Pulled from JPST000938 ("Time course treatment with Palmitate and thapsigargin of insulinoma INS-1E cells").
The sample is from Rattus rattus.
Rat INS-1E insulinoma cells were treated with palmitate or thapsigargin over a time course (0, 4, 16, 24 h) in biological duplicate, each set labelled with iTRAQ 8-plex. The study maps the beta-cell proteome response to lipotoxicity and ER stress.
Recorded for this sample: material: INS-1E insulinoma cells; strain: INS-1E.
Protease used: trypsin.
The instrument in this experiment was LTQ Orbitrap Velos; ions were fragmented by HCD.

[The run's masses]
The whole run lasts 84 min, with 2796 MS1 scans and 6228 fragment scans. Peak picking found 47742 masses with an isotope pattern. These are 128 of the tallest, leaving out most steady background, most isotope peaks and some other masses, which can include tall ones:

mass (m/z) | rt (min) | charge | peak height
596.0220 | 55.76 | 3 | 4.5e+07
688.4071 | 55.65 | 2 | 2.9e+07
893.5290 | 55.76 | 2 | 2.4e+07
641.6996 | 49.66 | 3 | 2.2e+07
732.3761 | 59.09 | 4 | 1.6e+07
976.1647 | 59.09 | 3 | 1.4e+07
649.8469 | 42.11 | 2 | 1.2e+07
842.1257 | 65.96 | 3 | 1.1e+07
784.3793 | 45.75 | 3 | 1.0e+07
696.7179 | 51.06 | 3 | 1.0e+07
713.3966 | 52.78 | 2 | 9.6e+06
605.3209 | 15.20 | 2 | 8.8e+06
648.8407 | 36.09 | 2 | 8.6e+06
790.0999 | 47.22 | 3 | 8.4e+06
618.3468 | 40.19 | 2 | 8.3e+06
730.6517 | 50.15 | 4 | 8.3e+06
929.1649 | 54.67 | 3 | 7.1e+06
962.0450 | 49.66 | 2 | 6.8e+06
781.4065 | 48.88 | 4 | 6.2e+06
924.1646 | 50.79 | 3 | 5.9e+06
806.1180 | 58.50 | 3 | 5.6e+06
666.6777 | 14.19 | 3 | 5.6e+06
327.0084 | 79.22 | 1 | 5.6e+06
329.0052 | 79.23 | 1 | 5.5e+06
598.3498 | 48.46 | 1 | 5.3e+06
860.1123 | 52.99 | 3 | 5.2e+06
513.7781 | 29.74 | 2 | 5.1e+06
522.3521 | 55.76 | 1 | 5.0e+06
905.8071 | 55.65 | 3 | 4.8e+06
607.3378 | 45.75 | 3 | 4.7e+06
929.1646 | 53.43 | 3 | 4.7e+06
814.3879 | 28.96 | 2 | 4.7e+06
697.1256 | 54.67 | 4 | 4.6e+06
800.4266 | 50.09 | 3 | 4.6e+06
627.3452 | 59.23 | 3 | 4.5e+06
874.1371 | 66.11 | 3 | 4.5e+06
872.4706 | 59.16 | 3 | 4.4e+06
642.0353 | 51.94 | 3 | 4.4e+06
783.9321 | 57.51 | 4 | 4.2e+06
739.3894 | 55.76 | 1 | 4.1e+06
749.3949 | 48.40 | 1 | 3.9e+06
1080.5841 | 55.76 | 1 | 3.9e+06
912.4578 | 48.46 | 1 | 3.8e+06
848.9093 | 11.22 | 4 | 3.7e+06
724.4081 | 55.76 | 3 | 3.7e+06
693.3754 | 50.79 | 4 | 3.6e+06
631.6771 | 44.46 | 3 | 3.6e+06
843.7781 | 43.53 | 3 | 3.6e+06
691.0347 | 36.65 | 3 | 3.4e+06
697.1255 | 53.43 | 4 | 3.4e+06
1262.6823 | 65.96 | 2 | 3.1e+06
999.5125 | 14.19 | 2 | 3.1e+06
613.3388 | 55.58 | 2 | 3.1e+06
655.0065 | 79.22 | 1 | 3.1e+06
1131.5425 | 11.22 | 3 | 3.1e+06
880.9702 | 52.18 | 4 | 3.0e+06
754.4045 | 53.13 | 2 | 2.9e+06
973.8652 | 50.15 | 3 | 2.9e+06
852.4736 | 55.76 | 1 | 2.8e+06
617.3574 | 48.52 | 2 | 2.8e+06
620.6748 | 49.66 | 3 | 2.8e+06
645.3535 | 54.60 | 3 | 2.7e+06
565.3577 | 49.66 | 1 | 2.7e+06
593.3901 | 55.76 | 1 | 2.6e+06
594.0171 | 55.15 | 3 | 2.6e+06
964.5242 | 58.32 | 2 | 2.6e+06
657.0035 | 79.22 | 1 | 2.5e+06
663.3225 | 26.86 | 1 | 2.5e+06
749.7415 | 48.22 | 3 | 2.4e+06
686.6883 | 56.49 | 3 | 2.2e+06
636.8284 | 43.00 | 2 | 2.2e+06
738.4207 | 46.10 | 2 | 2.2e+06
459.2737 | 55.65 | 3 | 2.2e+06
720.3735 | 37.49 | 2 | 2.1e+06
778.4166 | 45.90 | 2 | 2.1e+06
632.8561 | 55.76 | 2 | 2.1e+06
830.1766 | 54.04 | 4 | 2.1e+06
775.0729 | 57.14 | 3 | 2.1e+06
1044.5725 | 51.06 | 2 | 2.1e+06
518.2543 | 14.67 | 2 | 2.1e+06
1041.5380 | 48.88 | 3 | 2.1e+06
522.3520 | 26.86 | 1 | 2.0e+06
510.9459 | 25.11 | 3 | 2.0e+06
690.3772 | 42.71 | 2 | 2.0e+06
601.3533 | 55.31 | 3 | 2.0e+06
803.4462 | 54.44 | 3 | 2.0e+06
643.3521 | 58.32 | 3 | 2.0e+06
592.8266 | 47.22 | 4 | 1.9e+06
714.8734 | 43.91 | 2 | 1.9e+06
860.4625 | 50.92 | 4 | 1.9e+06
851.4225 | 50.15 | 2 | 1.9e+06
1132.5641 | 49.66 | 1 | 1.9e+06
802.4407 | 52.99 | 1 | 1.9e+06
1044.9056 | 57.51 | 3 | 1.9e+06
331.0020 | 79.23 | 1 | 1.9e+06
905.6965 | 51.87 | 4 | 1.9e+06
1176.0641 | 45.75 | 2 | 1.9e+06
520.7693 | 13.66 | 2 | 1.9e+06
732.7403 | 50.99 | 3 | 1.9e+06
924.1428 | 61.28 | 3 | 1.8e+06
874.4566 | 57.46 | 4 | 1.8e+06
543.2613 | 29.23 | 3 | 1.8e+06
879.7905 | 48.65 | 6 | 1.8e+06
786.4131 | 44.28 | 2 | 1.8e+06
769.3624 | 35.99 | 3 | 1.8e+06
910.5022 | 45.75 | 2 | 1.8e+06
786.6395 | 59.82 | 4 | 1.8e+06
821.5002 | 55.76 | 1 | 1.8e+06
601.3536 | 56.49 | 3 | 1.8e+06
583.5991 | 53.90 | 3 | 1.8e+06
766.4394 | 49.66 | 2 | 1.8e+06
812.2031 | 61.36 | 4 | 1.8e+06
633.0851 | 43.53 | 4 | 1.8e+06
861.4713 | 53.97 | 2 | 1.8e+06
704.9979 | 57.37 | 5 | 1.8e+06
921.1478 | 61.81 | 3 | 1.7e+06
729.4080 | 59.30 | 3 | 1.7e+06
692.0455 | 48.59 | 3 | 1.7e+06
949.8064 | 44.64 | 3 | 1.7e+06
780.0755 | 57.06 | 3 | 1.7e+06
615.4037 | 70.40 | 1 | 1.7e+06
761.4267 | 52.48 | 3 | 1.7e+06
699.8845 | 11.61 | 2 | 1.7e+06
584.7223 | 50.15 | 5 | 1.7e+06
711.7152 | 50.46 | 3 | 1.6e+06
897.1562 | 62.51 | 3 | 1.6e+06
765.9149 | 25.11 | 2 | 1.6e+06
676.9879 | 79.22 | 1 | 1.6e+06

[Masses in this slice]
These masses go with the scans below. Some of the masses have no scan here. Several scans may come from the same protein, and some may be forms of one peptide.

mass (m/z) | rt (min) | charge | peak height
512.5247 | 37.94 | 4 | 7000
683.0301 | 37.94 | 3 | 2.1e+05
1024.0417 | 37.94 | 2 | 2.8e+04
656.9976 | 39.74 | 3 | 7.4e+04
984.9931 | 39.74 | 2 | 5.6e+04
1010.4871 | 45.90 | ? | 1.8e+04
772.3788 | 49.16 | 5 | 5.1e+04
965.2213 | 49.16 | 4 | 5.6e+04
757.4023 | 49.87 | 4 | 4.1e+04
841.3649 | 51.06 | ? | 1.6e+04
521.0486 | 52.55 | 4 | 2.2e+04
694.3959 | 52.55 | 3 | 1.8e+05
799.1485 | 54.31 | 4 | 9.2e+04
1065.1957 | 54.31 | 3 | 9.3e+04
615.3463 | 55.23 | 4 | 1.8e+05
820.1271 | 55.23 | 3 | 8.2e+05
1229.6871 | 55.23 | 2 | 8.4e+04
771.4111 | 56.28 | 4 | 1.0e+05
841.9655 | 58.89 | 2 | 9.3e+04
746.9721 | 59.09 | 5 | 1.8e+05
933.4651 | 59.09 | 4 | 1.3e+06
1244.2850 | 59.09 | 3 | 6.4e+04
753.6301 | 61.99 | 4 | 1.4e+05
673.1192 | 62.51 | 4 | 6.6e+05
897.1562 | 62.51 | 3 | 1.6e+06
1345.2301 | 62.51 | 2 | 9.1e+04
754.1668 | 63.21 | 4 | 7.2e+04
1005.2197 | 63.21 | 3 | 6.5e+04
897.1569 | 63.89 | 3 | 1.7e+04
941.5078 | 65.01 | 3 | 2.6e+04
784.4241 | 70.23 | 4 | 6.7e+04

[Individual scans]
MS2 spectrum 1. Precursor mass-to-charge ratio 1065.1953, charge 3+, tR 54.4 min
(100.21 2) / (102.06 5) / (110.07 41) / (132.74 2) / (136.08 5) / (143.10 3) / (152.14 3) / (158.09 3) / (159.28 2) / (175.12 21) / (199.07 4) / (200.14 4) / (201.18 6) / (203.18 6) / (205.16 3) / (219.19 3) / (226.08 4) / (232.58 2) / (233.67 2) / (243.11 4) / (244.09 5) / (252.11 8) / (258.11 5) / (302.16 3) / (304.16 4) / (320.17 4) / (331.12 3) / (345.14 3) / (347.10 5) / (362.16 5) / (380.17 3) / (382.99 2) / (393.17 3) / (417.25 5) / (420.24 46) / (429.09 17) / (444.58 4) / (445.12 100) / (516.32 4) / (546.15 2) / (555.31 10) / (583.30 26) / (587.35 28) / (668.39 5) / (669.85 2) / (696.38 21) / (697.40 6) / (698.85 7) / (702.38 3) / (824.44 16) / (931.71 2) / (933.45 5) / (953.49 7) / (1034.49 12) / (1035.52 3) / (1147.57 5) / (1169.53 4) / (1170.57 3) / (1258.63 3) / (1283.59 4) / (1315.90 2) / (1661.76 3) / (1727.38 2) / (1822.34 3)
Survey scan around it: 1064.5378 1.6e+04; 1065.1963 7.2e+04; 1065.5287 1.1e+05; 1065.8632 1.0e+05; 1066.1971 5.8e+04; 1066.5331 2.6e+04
Ion assignments: 175.12 = y1 +R, 304.16 = y2 +E, 417.25 = y3 +L, 516.32 = y4 +V, 587.35 = y5 +A, 702.38 = y6 +D, 933.45 = y8 +AC(+57.02), 1034.49 = y9 +T, 1147.57 = y10 +I, 420.24 = b1 +(+304.21)-D, 583.30 = b2 +Y, 696.38 = b3 +I, 824.44 = b4 +Q, 953.49 = b5 +E, 1169.53 = b7 +SE, 1283.59 = b8 +N, 158.09 = y1-NH3, 1258.63 = y11-NH3, 555.31 = a2, 668.39 = a3, 226.08 = internal EN-H2O, 243.11 = internal NQ, 244.09 = internal EN, 252.11 = internal HN, 258.11 = internal QE, 331.12 = internal SEN, 345.14 = internal QES, 347.10 = internal AC(+57.02)D, 380.17 = internal HNQ, 102.06 = imm. E, 110.07 = imm. H, 136.08 = imm. Y, 697.40 = b3 isotope
Top candidate: (+304.21)-DYIQESENIASLHNQITAC(+57.02)DAVLER
Match confidence: firm, 99%

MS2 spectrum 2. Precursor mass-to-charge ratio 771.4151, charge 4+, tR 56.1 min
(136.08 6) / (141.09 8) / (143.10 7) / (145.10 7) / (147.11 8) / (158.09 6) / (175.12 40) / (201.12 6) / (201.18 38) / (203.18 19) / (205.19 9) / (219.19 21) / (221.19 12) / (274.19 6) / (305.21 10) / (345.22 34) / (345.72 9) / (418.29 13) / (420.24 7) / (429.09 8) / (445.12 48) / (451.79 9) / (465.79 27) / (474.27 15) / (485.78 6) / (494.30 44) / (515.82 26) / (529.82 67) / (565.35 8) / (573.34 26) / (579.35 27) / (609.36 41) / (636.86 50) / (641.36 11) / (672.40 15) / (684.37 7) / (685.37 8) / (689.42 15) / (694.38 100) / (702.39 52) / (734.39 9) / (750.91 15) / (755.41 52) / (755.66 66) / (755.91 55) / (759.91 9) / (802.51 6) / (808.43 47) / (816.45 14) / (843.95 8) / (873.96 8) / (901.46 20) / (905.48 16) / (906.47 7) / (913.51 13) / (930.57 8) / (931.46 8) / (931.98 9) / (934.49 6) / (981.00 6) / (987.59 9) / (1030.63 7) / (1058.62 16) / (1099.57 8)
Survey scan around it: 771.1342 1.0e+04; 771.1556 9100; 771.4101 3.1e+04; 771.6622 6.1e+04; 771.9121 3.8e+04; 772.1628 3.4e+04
Ion assignments: 175.12 = y1 +R, 274.19 = y2 +V, 345.22 = y3 +A, 474.27 = y4 +E, 573.34 = y5 +V, 641.36 = y8²⁺ +M(+15.99)K(+304.21)E, 734.39 = y10²⁺ +AD, 418.29 = b1 +(+304.21)-L, 689.42 = b3 +RD, 802.51 = b4 +L, 930.57 = b5 +Q, 465.79 = b5²⁺, 987.59 = b6 +G, 494.30 = b6²⁺, 1058.62 = b7 +A, 529.82 = b7²⁺, 579.35 = b8²⁺ +V, 636.86 = b9²⁺ +D, 694.38 = b10²⁺ +D, 750.91 = b11²⁺ +L, 808.43 = b12²⁺ +D, 843.95 = b13²⁺ +A, 901.46 = b14²⁺ +D, 158.09 = y1-NH3, 684.37 = y6-H2O, 609.36 = y8-CH4SO²⁺, 702.39 = y10-CH4SO²⁺, 672.40 = b3-NH3, 485.78 = b6-NH3²⁺, 1030.63 = a7, 755.41 = prec-CH4SO⁴⁺, 305.21 = whole tag, 755.66 = prec-CH4SO⁴⁺ isotope, 755.91 = prec-CH4SO⁴⁺ 2nd isotope
Top candidate: (+304.21)-LRDLQGAVDDLDADM(+15.99)K(+304.21)EVEAVR
Match confidence: firm, 99%

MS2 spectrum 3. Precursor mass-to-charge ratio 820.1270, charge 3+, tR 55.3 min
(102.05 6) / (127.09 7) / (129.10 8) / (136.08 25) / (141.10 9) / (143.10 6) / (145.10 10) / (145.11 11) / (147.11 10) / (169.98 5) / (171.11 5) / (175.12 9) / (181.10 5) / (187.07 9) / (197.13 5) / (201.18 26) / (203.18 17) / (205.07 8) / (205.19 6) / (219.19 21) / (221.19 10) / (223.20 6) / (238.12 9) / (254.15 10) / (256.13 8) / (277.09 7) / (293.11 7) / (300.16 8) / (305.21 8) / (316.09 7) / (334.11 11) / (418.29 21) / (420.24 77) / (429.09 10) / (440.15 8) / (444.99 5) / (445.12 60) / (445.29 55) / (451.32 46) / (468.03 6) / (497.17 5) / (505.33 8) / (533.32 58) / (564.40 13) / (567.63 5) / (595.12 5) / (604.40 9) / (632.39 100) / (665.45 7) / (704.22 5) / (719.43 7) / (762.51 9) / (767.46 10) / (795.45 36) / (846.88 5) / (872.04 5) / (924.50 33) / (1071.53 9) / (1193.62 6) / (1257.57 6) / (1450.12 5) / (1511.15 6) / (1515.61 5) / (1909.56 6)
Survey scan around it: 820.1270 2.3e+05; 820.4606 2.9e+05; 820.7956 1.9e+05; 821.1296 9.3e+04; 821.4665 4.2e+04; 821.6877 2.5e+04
Ion assignments: 451.32 = y1 +K(+304.21), 564.40 = y2 +I, 665.45 = y3 +T, 762.51 = y4 +P, 420.24 = b1 +(+304.21)-D, 533.32 = b2 +I, 632.39 = b3 +V, 795.45 = b4 +Y, 924.50 = b5 +E, 1071.53 = b6 +M(+15.99), 1257.57 = b8 +GE, 505.33 = a2, 604.40 = a3, 767.46 = a4, 171.11 = internal LG, 187.07 = internal GE, 205.07 = internal M(+15.99)G, 238.12 = internal GPT-H2O, 256.13 = internal GPT, 277.09 = internal EM(+15.99), 293.11 = internal YE, 300.16 = internal GEL, 316.09 = internal EM(+15.99)G-H2O, 334.11 = internal EM(+15.99)G, 440.15 = internal YEM(+15.99), 497.17 = internal YEM(+15.99)G, 102.05 = imm. E, 136.08 = imm. Y, 305.21 = whole tag
Top candidate: (+304.21)-DIVYEM(+15.99)GELGVLGPTIK(+304.21)
Match confidence: firm, 99%

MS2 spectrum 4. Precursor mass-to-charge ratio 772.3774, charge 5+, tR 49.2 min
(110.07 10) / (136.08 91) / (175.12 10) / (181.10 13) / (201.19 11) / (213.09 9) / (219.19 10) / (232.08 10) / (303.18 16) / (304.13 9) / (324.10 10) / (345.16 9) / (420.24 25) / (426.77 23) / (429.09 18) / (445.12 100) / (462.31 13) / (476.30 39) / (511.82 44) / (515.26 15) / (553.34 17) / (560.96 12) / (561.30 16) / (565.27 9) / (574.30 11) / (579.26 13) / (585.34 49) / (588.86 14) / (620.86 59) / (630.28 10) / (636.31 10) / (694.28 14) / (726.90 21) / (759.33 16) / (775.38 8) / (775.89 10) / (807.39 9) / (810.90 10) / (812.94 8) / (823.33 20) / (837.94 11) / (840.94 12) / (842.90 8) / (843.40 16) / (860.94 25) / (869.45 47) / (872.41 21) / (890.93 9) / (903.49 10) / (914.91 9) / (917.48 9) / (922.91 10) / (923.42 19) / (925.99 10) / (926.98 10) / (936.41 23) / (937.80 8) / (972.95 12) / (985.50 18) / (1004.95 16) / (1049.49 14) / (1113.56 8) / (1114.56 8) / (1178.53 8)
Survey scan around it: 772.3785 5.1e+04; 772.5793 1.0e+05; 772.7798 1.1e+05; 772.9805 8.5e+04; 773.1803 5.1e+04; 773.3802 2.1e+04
Ion assignments: 175.12 = y1 +R, 303.18 = y2 +Q, 694.28 = y5 +DM(+15.99)E, 823.33 = y6 +E, 936.41 = y7 +L, 1049.49 = y8 +I, 842.90 = y14²⁺, 922.91 = y15²⁺ +C(+57.02), 420.24 = b1 +(+304.21)-D, 426.77 = b2²⁺ +K(+304.21), 476.30 = b3²⁺ +V, 511.82 = b4²⁺ +A, 585.34 = b5²⁺ +M(+15.99), 620.86 = b6²⁺ +A, 726.90 = b8²⁺ +PD, 840.94 = b11²⁺ +GNG, 869.45 = b12²⁺ +G, 925.99 = b13²⁺ +L, 515.26 = y4-CH4SO, 630.28 = y5-CH4SO, 759.33 = y6-CH4SO, 872.41 = y7-CH4SO, 985.50 = y8-CH4SO, 1113.56 = y9-CH4SO, 810.90 = y14-CH4SO²⁺, 890.93 = y15-CH4SO²⁺, 860.94 = b12-NH3²⁺, 917.48 = b13-NH3²⁺, 1114.56 = b16-NH3²⁺, 213.09 = internal PD, 232.08 = internal C(+57.02)A, 324.10 = internal YC(+57.02), 345.16 = internal C(+57.02)AL, 110.07 = imm. H, 136.08 = imm. Y, 843.40 = y14²⁺ isotope, 923.42 = y15²⁺ isotope
Top candidate: (+304.21)-DK(+304.21)VAM(+15.99)APDGNGGLYC(+57.02)ALADHQILEDM(+15.99)EQR
Match confidence: firm, 99%

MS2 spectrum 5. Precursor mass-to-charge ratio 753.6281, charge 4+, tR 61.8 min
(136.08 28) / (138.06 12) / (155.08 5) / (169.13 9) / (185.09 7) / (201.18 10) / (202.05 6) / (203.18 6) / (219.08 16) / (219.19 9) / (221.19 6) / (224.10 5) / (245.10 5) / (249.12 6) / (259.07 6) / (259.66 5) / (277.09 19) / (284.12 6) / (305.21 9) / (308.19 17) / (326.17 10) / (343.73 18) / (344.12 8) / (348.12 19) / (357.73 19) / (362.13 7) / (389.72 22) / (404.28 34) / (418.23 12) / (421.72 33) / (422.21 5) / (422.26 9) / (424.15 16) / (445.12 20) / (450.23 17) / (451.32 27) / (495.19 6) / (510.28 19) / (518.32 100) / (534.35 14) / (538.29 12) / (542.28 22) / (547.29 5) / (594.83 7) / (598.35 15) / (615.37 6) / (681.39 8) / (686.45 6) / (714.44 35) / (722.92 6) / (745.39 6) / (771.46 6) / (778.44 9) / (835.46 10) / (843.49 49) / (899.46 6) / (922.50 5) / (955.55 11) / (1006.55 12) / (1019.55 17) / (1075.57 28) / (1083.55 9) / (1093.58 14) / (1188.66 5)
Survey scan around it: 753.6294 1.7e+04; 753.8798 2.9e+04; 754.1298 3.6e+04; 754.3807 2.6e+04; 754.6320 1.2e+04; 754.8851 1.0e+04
Ion assignments: 451.32 = y1 +K(+304.21), 745.39 = y3 +M(+31.99)M, 421.72 = y4²⁺ +P, 899.46 = y5 +G, 450.23 = y5²⁺, 1083.55 = y7 +PS, 542.28 = y7²⁺, 404.28 = b1 +(+304.21)-V, 518.32 = b2 +N, 615.37 = b3 +P, 714.44 = b4 +V, 843.49 = b5 +E, 1006.55 = b6 +Y, 1093.58 = b7 +S, 598.35 = b3-NH3, 1075.57 = b7-H2O, 1188.66 = b8-H2O, 686.45 = a4, 155.08 = internal GP, 185.09 = internal PS, 219.08 = internal AM(+15.99), 259.07 = internal M(+15.99)E-H2O, 277.09 = internal M(+15.99)E, 326.17 = internal PVE, 348.12 = internal AM(+15.99)E, 424.15 = internal M(+15.99)EF, 495.19 = internal AM(+15.99)EF, 136.08 = imm. Y, 305.21 = whole tag
Top candidate: (+304.21)-VNPVEYSIAM(+15.99)EFLDPSGPM(+31.99)MK(+304.21)
Match confidence: tentative, 50%
Competing matches: (+304.21)-VNPVEYSIAM(+15.99)EFLDPSGPMM(+31.99)K(+304.21) (tentative, 40%)

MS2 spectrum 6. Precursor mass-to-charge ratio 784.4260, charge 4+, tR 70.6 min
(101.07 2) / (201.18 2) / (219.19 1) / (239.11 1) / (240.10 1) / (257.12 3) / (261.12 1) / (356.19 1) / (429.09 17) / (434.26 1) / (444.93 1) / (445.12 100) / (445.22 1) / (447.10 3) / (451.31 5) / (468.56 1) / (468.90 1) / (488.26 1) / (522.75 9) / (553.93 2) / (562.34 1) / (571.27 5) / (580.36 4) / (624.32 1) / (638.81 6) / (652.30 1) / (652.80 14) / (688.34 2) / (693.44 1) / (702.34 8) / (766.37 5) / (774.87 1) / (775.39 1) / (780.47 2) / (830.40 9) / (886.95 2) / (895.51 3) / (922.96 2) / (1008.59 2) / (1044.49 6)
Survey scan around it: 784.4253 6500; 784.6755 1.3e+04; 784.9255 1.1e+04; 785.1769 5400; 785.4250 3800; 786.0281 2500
Ion assignments: 451.31 = y1 +K(+304.21), 580.36 = y2 +E, 693.44 = y3 +L, 780.47 = y4 +S, 895.51 = y5 +D, 1008.59 = y6 +L, 434.26 = b1 +(+304.21)-E, 1044.49 = b6, 522.75 = b6²⁺, 571.27 = b7²⁺ +P, 652.80 = b8²⁺ +Y, 702.34 = b9²⁺ +V, 766.37 = b10²⁺ +Q, 830.40 = b11²⁺ +Q, 886.95 = b12²⁺ +I, 562.34 = y2-H2O, 356.19 = internal VQQ, 101.07 = imm. Q
Top candidate: (+304.21)-EHEQTDPYVQQIAVAILDSLEK(+304.21)
Match confidence: firm, 99%

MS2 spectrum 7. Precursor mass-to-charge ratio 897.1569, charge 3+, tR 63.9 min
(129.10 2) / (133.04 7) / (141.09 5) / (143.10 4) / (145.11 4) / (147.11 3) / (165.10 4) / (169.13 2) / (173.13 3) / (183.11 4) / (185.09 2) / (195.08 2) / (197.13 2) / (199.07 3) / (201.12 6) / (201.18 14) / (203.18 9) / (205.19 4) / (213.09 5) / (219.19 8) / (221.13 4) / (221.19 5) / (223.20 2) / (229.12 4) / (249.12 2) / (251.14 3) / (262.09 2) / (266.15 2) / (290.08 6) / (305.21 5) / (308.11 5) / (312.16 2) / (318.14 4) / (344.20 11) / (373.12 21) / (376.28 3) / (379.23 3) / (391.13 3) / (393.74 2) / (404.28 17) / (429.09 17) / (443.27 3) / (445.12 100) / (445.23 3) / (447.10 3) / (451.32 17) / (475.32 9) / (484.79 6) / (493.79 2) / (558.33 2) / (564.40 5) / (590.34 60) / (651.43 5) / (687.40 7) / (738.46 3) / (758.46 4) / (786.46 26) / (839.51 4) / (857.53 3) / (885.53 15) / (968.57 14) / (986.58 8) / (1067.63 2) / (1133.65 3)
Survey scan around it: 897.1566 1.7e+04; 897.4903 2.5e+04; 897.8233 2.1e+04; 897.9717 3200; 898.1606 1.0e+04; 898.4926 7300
Ion assignments: 451.32 = y1 +K(+304.21), 564.40 = y2 +L, 651.43 = y3 +S, 738.46 = y4 +S, 839.51 = y5 +T, 1067.63 = y7 +VE, 404.28 = b1 +(+304.21)-V, 475.32 = b2 +A, 590.34 = b3 +D, 687.40 = b4 +P, 786.46 = b5 +V, 885.53 = b6 +V, 986.58 = b7 +T, 1133.65 = b8 +F, 376.28 = a1, 758.46 = a5, 857.53 = a6, 312.16 = internal DPV, 373.12 = internal C(+57.02)ET-H2O, 391.13 = internal C(+57.02)ET, 133.04 = imm. C(cam), 305.21 = whole tag
Top candidate: (+304.21)-VADPVVTFC(+57.02)ETVVETSSLK(+304.21)
Match confidence: firm, 99%

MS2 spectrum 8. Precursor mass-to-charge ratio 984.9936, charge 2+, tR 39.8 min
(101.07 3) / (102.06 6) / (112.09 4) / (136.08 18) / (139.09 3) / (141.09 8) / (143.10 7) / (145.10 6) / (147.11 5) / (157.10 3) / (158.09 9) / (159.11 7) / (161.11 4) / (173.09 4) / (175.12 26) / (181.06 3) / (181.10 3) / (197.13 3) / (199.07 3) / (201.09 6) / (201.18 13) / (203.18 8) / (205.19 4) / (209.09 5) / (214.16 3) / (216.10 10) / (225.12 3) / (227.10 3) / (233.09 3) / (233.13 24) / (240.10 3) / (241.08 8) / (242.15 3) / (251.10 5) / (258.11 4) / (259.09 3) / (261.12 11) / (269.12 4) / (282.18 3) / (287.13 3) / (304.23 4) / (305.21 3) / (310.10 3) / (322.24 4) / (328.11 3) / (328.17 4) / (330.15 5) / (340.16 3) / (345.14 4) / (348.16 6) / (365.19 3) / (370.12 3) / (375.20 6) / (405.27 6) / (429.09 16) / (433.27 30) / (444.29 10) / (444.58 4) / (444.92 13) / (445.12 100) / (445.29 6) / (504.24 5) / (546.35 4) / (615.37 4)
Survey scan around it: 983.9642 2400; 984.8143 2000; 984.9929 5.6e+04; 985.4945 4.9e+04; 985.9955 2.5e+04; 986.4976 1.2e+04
Ion assignments: 175.12 = y1 +R, 375.20 = y3 +AE, 504.24 = y4 +E, 433.27 = b1 +(+304.21)-Q, 546.35 = b2 +L, 158.09 = y1-NH3, 287.13 = y2-NH3, 615.37 = b3-H2O, 405.27 = a1, 330.15 = internal PYS-H2O, 345.14 = internal SQE, 348.16 = internal PYS, 101.07 = imm. Q, 102.06 = imm. E, 112.09 = imm. R-NH3, 136.08 = imm. Y, 305.21 = whole tag
Top candidate: (+304.21)-QLSVEPYSQEEAER
Match confidence: good, 90%

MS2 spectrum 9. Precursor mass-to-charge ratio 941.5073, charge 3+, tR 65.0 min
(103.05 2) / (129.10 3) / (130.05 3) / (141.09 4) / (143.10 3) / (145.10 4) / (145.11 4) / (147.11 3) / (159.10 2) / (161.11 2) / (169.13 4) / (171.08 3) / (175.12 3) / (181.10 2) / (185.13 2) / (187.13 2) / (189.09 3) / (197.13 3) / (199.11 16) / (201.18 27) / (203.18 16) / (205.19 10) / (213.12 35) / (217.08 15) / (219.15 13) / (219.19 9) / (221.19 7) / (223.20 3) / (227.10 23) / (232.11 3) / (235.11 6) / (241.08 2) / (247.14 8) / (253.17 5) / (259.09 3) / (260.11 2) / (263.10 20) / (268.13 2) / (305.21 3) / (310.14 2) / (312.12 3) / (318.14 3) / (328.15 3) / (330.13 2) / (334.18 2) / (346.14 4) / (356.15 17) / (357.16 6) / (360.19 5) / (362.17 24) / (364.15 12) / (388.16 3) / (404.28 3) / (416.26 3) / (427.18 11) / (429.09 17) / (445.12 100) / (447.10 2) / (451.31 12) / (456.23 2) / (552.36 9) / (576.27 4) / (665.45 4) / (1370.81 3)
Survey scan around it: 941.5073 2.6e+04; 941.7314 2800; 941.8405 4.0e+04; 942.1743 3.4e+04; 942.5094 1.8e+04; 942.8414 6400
Ion assignments: 451.31 = y1 +K(+304.21), 552.36 = y2 +T, 665.45 = y3 +L, 213.12 = b2 +(+42.01)-AV, 360.19 = b3 +F, 576.27 = b5 +DT, 185.13 = a2, 305.21 = whole tag
Top candidate: (+42.01)-AVFDTPEEAFGVLRPVC(+57.02)VQLTK(+304.21)
Match confidence: good, 90%

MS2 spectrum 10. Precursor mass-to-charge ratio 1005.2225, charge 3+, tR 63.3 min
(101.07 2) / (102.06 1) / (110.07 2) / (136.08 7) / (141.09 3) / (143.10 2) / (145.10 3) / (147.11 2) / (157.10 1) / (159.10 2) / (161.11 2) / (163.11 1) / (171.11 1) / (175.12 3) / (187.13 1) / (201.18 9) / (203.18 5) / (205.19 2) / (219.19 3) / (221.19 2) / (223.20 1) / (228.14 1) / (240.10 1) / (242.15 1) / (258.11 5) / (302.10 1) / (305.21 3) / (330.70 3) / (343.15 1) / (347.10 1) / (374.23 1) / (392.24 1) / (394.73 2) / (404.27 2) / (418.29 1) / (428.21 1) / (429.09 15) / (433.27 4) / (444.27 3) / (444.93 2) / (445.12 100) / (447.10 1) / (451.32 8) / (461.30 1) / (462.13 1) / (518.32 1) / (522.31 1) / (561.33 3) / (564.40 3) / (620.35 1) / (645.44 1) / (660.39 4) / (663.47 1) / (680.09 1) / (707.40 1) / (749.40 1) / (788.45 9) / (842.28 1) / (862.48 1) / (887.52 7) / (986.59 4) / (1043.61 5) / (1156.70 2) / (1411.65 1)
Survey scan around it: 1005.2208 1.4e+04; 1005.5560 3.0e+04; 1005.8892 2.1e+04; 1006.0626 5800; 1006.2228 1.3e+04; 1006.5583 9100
Ion assignments: 451.32 = y1 +K(+304.21), 564.40 = y2 +I, 663.47 = y3 +V, 433.27 = b1 +(+304.21)-Q, 561.33 = b2 +Q, 660.39 = b3 +V, 788.45 = b4 +Q, 887.52 = b5 +V, 986.59 = b6 +V, 1043.61 = b7 +G, 1156.70 = b8 +L, 302.10 = internal ADD, 347.10 = internal C(+57.02)AD, 428.21 = internal GLQE, 462.13 = internal C(+57.02)ADD, 101.07 = imm. Q, 102.06 = imm. E, 136.08 = imm. Y, 305.21 = whole tag
Top candidate: (+304.21)-QQVQVVGLQEYLVTC(+57.02)ADDVIK(+304.21)
Match confidence: firm, 99%

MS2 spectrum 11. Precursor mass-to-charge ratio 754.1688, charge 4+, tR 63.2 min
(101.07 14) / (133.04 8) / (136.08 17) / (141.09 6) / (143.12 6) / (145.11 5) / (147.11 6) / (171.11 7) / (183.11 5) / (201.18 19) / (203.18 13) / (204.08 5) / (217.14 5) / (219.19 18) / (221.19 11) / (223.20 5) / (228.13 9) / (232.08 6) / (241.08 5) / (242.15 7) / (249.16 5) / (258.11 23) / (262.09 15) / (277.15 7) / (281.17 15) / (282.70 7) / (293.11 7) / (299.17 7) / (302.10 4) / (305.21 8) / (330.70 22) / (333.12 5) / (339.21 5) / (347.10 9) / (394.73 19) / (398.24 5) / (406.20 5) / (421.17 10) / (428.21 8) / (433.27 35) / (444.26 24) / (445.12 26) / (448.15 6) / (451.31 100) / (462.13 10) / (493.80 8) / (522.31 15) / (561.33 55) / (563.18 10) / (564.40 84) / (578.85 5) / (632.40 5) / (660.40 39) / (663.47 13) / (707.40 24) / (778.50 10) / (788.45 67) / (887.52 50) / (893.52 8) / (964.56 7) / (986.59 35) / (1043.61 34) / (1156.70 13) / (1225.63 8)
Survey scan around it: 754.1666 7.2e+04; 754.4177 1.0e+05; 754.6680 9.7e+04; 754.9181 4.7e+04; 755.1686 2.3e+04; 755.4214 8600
Same neutral mass as scan 10, in a different charge state and at about the same time. Recurring here: that scan's b4, b5, b6, b7, b8, y1, y2 and y3.
Ion assignments: 451.31 = y1 +K(+304.21), 564.40 = y2 +I, 282.70 = y2²⁺, 663.47 = y3 +V, 778.50 = y4 +D, 893.52 = y5 +D, 964.56 = y6 +A, 1225.63 = y8 +TC(+57.02), 433.27 = b1 +(+304.21)-Q, 561.33 = b2 +Q, 660.40 = b3 +V, 788.45 = b4 +Q, 887.52 = b5 +V, 986.59 = b6 +V, 1043.61 = b7 +G, 1156.70 = b8 +L, 632.40 = a3, 143.12 = internal GL-CO, 171.11 = internal GL, 204.08 = internal C(+57.02)A-CO, 228.13 = internal QV, 232.08 = internal C(+57.02)A, 242.15 = internal LQ, 249.16 = internal YL-CO, 258.11 = internal QE, 262.09 = internal TC(+57.02), 277.15 = internal YL, 293.11 = internal EY, 299.17 = internal GLQ, 302.10 = internal ADD, 333.12 = internal TC(+57.02)A, 347.10 = internal C(+57.02)AD, 398.24 = internal VGLQ, 406.20 = internal EYL, 421.17 = internal QEY, 428.21 = internal GLQE, 448.15 = internal TC(+57.02)AD, 462.13 = internal C(+57.02)ADD, 101.07 = imm. Q, 133.04 = imm. C(cam), 136.08 = imm. Y, 305.21 = whole tag
Top candidate: (+304.21)-QQVQVVGLQEYLVTC(+57.02)ADDVIK(+304.21)
Match confidence: firm, 99%

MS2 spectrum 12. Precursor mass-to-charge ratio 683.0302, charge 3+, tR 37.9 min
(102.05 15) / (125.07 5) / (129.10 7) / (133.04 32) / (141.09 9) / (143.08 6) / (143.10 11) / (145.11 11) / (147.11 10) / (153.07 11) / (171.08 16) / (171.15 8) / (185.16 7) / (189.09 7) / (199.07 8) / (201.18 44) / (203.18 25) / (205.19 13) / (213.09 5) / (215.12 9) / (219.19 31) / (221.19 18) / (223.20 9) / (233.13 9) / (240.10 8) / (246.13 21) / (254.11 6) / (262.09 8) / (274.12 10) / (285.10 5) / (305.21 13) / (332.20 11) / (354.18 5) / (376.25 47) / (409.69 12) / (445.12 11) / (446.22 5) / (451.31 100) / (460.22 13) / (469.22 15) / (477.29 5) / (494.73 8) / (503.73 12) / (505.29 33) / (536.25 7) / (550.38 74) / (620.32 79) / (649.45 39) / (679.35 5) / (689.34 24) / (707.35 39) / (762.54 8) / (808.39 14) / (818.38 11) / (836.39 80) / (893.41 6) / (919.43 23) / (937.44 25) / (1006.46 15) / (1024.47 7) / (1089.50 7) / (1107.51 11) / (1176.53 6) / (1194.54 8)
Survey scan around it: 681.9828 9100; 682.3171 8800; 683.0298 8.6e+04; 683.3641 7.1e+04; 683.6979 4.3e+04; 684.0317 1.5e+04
Ion assignments: 451.31 = y1 +K(+304.21), 550.38 = y2 +V, 649.45 = y3 +V, 762.54 = y4 +I, 376.25 = b1 +(+304.21)-A, 505.29 = b2 +E, 620.32 = b3 +D, 707.35 = b4 +S, 836.39 = b5 +E, 937.44 = b6 +T, 1024.47 = b7 +S, 689.34 = b4-H2O, 818.38 = b5-H2O, 919.43 = b6-H2O, 1006.46 = b7-H2O, 1107.51 = b8-H2O, 477.29 = a2, 679.35 = a4, 808.39 = a5, 171.08 = internal TS-H2O, 189.09 = internal TS, 246.13 = internal C(+57.02)I-CO, 262.09 = internal TC(+57.02), 274.12 = internal C(+57.02)I, 102.05 = imm. E, 133.04 = imm. C(cam), 305.21 = whole tag
Top candidate: (+304.21)-AEDSETSTC(+57.02)IVVK(+304.21)
Match confidence: firm, 99%

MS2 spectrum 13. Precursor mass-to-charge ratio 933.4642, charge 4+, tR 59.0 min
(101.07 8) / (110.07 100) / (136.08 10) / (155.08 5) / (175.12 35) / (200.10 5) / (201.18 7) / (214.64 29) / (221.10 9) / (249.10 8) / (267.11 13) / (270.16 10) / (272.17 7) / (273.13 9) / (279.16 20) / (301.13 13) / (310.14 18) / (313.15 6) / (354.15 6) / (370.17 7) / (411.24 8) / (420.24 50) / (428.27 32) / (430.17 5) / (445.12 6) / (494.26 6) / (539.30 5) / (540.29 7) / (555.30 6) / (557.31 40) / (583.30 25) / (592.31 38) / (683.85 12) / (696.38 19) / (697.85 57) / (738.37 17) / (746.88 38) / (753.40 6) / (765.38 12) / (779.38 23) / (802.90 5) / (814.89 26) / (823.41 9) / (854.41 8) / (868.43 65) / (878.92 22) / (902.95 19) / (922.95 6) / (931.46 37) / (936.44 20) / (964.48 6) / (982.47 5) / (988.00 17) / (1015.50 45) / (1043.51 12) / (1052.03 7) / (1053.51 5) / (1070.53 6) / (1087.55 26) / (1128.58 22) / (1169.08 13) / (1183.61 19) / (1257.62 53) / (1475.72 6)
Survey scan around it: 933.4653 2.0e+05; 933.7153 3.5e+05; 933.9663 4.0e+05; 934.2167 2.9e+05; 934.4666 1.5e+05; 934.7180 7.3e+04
Ion assignments: 175.12 = y1 +R, 428.27 = y3 +PR, 214.64 = y3²⁺, 557.31 = y4 +E, 279.16 = y4²⁺, 1070.53 = y9, 1183.61 = y10 +L, 592.31 = y10²⁺, 746.88 = y13²⁺ +PPD, 854.41 = y15²⁺ +SQ, 902.95 = y16²⁺ +P, 931.46 = y17²⁺ +G, 988.00 = y18²⁺ +L, 1052.03 = y19²⁺ +Q, 1087.55 = y20²⁺ +A, 1169.08 = y21²⁺ +Y, 420.24 = b1 +(+304.21)-D, 583.30 = b2 +Y, 696.38 = b3 +L, 753.40 = b4 +G, 868.43 = b5 +D, 1015.50 = b6 +F, 1128.58 = b7 +I, 1257.62 = b8 +E, 697.85 = b9²⁺ +H, 779.38 = b10²⁺ +Y, 814.89 = b11²⁺ +A, 878.92 = b12²⁺ +Q, 411.24 = y3-NH3, 539.30 = y4-H2O, 540.29 = y4-NH3, 270.16 = y4-H2O²⁺, 982.47 = y8-NH3, 1475.72 = y13-NH3, 738.37 = y13-NH3²⁺, 922.95 = y17-NH3²⁺, 1043.51 = y19-NH3²⁺, 555.30 = a2, 155.08 = internal GP, 200.10 = internal AQ, 249.10 = internal EH-H2O, 267.11 = internal EH, 273.13 = internal HY-CO, 301.13 = internal HY, 310.14 = internal PPD, 313.15 = internal PSQ, 370.17 = internal GPSQ, 430.17 = internal EHY, 494.26 = internal PPDLA, 101.07 = imm. Q, 110.07 = imm. H, 136.08 = imm. Y
Top candidate: (+304.21)-DYLGDFIEHYAQLGPSQPPDLAQAQDEPRR
Match confidence: firm, 99%

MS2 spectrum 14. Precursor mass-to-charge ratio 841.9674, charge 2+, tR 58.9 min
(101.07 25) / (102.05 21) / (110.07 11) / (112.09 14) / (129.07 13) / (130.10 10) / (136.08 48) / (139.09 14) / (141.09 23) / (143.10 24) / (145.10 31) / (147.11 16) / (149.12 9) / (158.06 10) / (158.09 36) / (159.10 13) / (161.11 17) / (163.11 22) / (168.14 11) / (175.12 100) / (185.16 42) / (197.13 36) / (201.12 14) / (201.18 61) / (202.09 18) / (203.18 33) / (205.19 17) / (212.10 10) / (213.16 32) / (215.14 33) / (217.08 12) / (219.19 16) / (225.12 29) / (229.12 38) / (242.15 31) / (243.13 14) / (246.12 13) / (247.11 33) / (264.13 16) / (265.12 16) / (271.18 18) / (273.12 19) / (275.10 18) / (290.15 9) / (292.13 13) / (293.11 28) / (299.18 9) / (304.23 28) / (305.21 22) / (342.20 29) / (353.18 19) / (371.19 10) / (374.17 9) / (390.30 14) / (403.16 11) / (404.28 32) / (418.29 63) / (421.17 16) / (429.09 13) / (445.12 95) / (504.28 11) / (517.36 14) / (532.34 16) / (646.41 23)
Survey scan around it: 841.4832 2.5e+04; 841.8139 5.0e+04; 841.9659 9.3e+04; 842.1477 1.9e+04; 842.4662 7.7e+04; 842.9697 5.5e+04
Ion assignments: 175.12 = y1 +R, 290.15 = y2 +D, 504.28 = y4 +LT, 418.29 = b1 +(+304.21)-L, 517.36 = b2 +V, 646.41 = b3 +E, 158.09 = y1-NH3, 273.12 = y2-NH3, 374.17 = y3-NH3, 390.30 = a1, 342.20 = internal VEI, 353.18 = internal EIQ-H2O, 371.19 = internal EIQ, 403.16 = internal QYE-H2O, 421.17 = internal QYE, 101.07 = imm. Q, 102.05 = imm. E, 112.09 = imm. R-NH3, 136.08 = imm. Y, 305.21 = whole tag
Top candidate: (+304.21)-LVEIQYELTDR
Match confidence: firm, 99%

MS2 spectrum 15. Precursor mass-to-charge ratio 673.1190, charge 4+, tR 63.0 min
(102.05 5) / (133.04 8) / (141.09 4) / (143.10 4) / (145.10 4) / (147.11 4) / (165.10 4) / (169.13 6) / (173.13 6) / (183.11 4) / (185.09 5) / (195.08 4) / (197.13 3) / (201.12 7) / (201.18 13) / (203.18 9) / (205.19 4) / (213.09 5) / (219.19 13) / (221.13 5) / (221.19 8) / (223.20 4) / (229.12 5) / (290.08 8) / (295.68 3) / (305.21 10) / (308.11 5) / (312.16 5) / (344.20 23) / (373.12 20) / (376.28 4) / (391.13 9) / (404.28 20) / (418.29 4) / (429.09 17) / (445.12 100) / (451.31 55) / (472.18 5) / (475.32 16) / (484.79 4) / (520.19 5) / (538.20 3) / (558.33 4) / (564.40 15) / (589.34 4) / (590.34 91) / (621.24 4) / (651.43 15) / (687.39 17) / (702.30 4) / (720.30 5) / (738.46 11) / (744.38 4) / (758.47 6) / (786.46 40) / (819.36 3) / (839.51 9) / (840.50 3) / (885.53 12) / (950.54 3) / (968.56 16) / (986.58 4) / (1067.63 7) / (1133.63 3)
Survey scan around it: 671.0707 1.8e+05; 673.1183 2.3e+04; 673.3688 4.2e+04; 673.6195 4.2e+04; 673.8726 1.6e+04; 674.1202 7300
The same neutral mass as scan 7, in a different charge state. The peaks in common include scan 7's b6, b7, y1, y2, y3, y4, y5 and y7.
Ion assignments: 451.31 = y1 +K(+304.21), 564.40 = y2 +L, 651.43 = y3 +S, 738.46 = y4 +S, 839.51 = y5 +T, 968.56 = y6 +E, 1067.63 = y7 +V, 404.28 = b1 +(+304.21)-V, 475.32 = b2 +A, 590.34 = b3 +D, 687.39 = b4 +P, 786.46 = b5 +V, 885.53 = b6 +V, 986.58 = b7 +T, 950.54 = y6-H2O, 376.28 = a1, 758.47 = a5, 169.13 = internal PV-CO, 173.13 = internal VT-CO, 183.11 = internal VT-H2O, 185.09 = internal DP-CO, 197.13 = internal PV, 201.12 = internal VT, 213.09 = internal DP, 229.12 = internal VE, 290.08 = internal C(+57.02)E, 308.11 = internal FC(+57.02), 312.16 = internal DPV, 373.12 = internal C(+57.02)ET-H2O, 391.13 = internal C(+57.02)ET, 538.20 = internal TFC(+57.02)E, 102.05 = imm. E, 133.04 = imm. C(cam), 305.21 = whole tag
Top candidate: (+304.21)-VADPVVTFC(+57.02)ETVVETSSLK(+304.21)
Match confidence: firm, 99%

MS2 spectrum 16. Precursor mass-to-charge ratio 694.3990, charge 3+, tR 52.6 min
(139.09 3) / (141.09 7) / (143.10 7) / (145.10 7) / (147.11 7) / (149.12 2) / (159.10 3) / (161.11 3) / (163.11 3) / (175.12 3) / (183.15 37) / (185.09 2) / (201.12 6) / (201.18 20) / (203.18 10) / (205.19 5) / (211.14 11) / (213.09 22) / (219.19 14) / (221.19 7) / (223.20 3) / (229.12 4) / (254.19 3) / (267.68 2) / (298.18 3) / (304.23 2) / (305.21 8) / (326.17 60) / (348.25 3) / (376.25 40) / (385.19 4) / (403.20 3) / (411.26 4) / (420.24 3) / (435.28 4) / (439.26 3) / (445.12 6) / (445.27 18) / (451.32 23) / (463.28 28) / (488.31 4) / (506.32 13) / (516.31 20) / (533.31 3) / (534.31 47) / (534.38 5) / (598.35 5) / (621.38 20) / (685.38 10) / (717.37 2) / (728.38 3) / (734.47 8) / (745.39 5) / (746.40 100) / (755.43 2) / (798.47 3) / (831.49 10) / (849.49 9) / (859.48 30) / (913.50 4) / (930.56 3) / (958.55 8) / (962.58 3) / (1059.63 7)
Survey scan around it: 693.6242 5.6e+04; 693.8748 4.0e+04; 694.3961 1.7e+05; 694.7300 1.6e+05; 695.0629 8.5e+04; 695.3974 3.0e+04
Ion assignments: 451.32 = y1 +K(+304.21), 598.35 = y2 +M(+15.99), 685.38 = y3 +S, 798.47 = y4 +L, 913.50 = y5 +D, 376.25 = b1 +(+304.21)-A, 463.28 = b2 +S, 534.31 = b3 +A, 746.40 = b5 +PD, 859.48 = b6 +L, 958.55 = b7 +V, 621.38 = y3-CH4SO, 734.47 = y4-CH4SO, 849.49 = y5-CH4SO, 962.58 = y6-CH4SO, 1059.63 = y7-CH4SO, 445.27 = b2-H2O, 516.31 = b3-H2O, 728.38 = b5-H2O, 348.25 = a1, 435.28 = a2, 506.32 = a3, 831.49 = a6, 930.56 = a7, 183.15 = internal PL-CO, 185.09 = internal PD-CO, 201.12 = internal LS, 211.14 = internal PL, 213.09 = internal PD, 229.12 = internal DL, 326.17 = internal PDL, 439.26 = internal PLDL, 305.21 = whole tag
Top candidate: (+304.21)-ASAPDLVPLDLSM(+15.99)K(+304.21)
Match confidence: firm, 99%

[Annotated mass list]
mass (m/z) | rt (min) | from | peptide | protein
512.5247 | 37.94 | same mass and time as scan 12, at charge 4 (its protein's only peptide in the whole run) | (+304.21)-AEDSETSTC(+57.02)IVVK(+304.21) | Prepl (rests on one peptide)
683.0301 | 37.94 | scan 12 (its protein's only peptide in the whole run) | (+304.21)-AEDSETSTC(+57.02)IVVK(+304.21) | Prepl (rests on one peptide)
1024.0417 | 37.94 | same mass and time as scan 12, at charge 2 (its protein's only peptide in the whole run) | (+304.21)-AEDSETSTC(+57.02)IVVK(+304.21) | Prepl (rests on one peptide)
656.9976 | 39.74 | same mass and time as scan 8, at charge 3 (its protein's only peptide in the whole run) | (+304.21)-QLSVEPYSQEEAER | Zfp593 (rests on one peptide)
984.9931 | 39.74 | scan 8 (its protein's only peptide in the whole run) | (+304.21)-QLSVEPYSQEEAER | Zfp593 (rests on one peptide)
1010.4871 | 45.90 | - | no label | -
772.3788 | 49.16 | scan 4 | (+304.21)-DK(+304.21)VAM(+15.99)APDGNGGLYC(+57.02)ALADHQILEDM(+15.99)EQR | Uap1l1
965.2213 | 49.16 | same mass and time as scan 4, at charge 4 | (+304.21)-DK(+304.21)VAM(+15.99)APDGNGGLYC(+57.02)ALADHQILEDM(+15.99)EQR | Uap1l1
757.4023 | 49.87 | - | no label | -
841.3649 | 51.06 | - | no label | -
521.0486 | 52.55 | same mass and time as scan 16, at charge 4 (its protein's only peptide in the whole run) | (+304.21)-ASAPDLVPLDLSM(+15.99)K(+304.21) | Zfp516 (rests on one peptide)
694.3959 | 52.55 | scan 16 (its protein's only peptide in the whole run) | (+304.21)-ASAPDLVPLDLSM(+15.99)K(+304.21) | Zfp516 (rests on one peptide)
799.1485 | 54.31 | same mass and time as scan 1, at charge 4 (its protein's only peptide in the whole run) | (+304.21)-DYIQESENIASLHNQITAC(+57.02)DAVLER | Vps52 (rests on one peptide)
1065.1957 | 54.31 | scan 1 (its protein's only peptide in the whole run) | (+304.21)-DYIQESENIASLHNQITAC(+57.02)DAVLER | Vps52 (rests on one peptide)
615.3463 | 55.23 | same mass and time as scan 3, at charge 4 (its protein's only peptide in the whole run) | (+304.21)-DIVYEM(+15.99)GELGVLGPTIK(+304.21) | Gcdh (rests on one peptide)
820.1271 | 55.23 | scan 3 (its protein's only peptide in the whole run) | (+304.21)-DIVYEM(+15.99)GELGVLGPTIK(+304.21) | Gcdh (rests on one peptide)
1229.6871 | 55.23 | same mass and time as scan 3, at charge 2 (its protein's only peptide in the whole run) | (+304.21)-DIVYEM(+15.99)GELGVLGPTIK(+304.21) | Gcdh (rests on one peptide)
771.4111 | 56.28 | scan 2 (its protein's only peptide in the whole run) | (+304.21)-LRDLQGAVDDLDADM(+15.99)K(+304.21)EVEAVR | Utrn (rests on one peptide)
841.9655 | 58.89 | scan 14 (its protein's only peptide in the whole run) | (+304.21)-LVEIQYELTDR | Git2 (rests on one peptide)
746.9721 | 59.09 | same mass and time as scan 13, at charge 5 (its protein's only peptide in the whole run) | (+304.21)-DYLGDFIEHYAQLGPSQPPDLAQAQDEPRR | RCG49429 (A6J305) (rests on one peptide)
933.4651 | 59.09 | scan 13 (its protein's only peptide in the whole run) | (+304.21)-DYLGDFIEHYAQLGPSQPPDLAQAQDEPRR | RCG49429 (A6J305) (rests on one peptide)
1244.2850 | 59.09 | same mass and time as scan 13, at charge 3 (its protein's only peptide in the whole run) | (+304.21)-DYLGDFIEHYAQLGPSQPPDLAQAQDEPRR | RCG49429 (A6J305) (rests on one peptide)
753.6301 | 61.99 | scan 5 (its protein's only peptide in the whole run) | (+304.21)-VNPVEYSIAM(+15.99)EFLDPSGPM(+31.99)MK(+304.21) (site uncertain) | Smpd4 (rests on one peptide)
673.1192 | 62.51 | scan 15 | (+304.21)-VADPVVTFC(+57.02)ETVVETSSLK(+304.21) | Eftud2
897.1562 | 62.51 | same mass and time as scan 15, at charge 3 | (+304.21)-VADPVVTFC(+57.02)ETVVETSSLK(+304.21) | Eftud2
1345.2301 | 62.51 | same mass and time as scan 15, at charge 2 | (+304.21)-VADPVVTFC(+57.02)ETVVETSSLK(+304.21) | Eftud2
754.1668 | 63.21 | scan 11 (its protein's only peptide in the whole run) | (+304.21)-QQVQVVGLQEYLVTC(+57.02)ADDVIK(+304.21) | Kif2c (rests on one peptide)
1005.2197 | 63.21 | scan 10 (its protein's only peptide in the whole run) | (+304.21)-QQVQVVGLQEYLVTC(+57.02)ADDVIK(+304.21) | Kif2c (rests on one peptide)
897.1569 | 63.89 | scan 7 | (+304.21)-VADPVVTFC(+57.02)ETVVETSSLK(+304.21) | Eftud2
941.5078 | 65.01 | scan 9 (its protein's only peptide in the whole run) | (+42.01)-AVFDTPEEAFGVLRPVC(+57.02)VQLTK(+304.21) | Tti1 (rests on one peptide)
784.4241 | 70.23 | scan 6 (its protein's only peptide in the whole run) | (+304.21)-EHEQTDPYVQQIAVAILDSLEK(+304.21) | Zyg11b (rests on one peptide)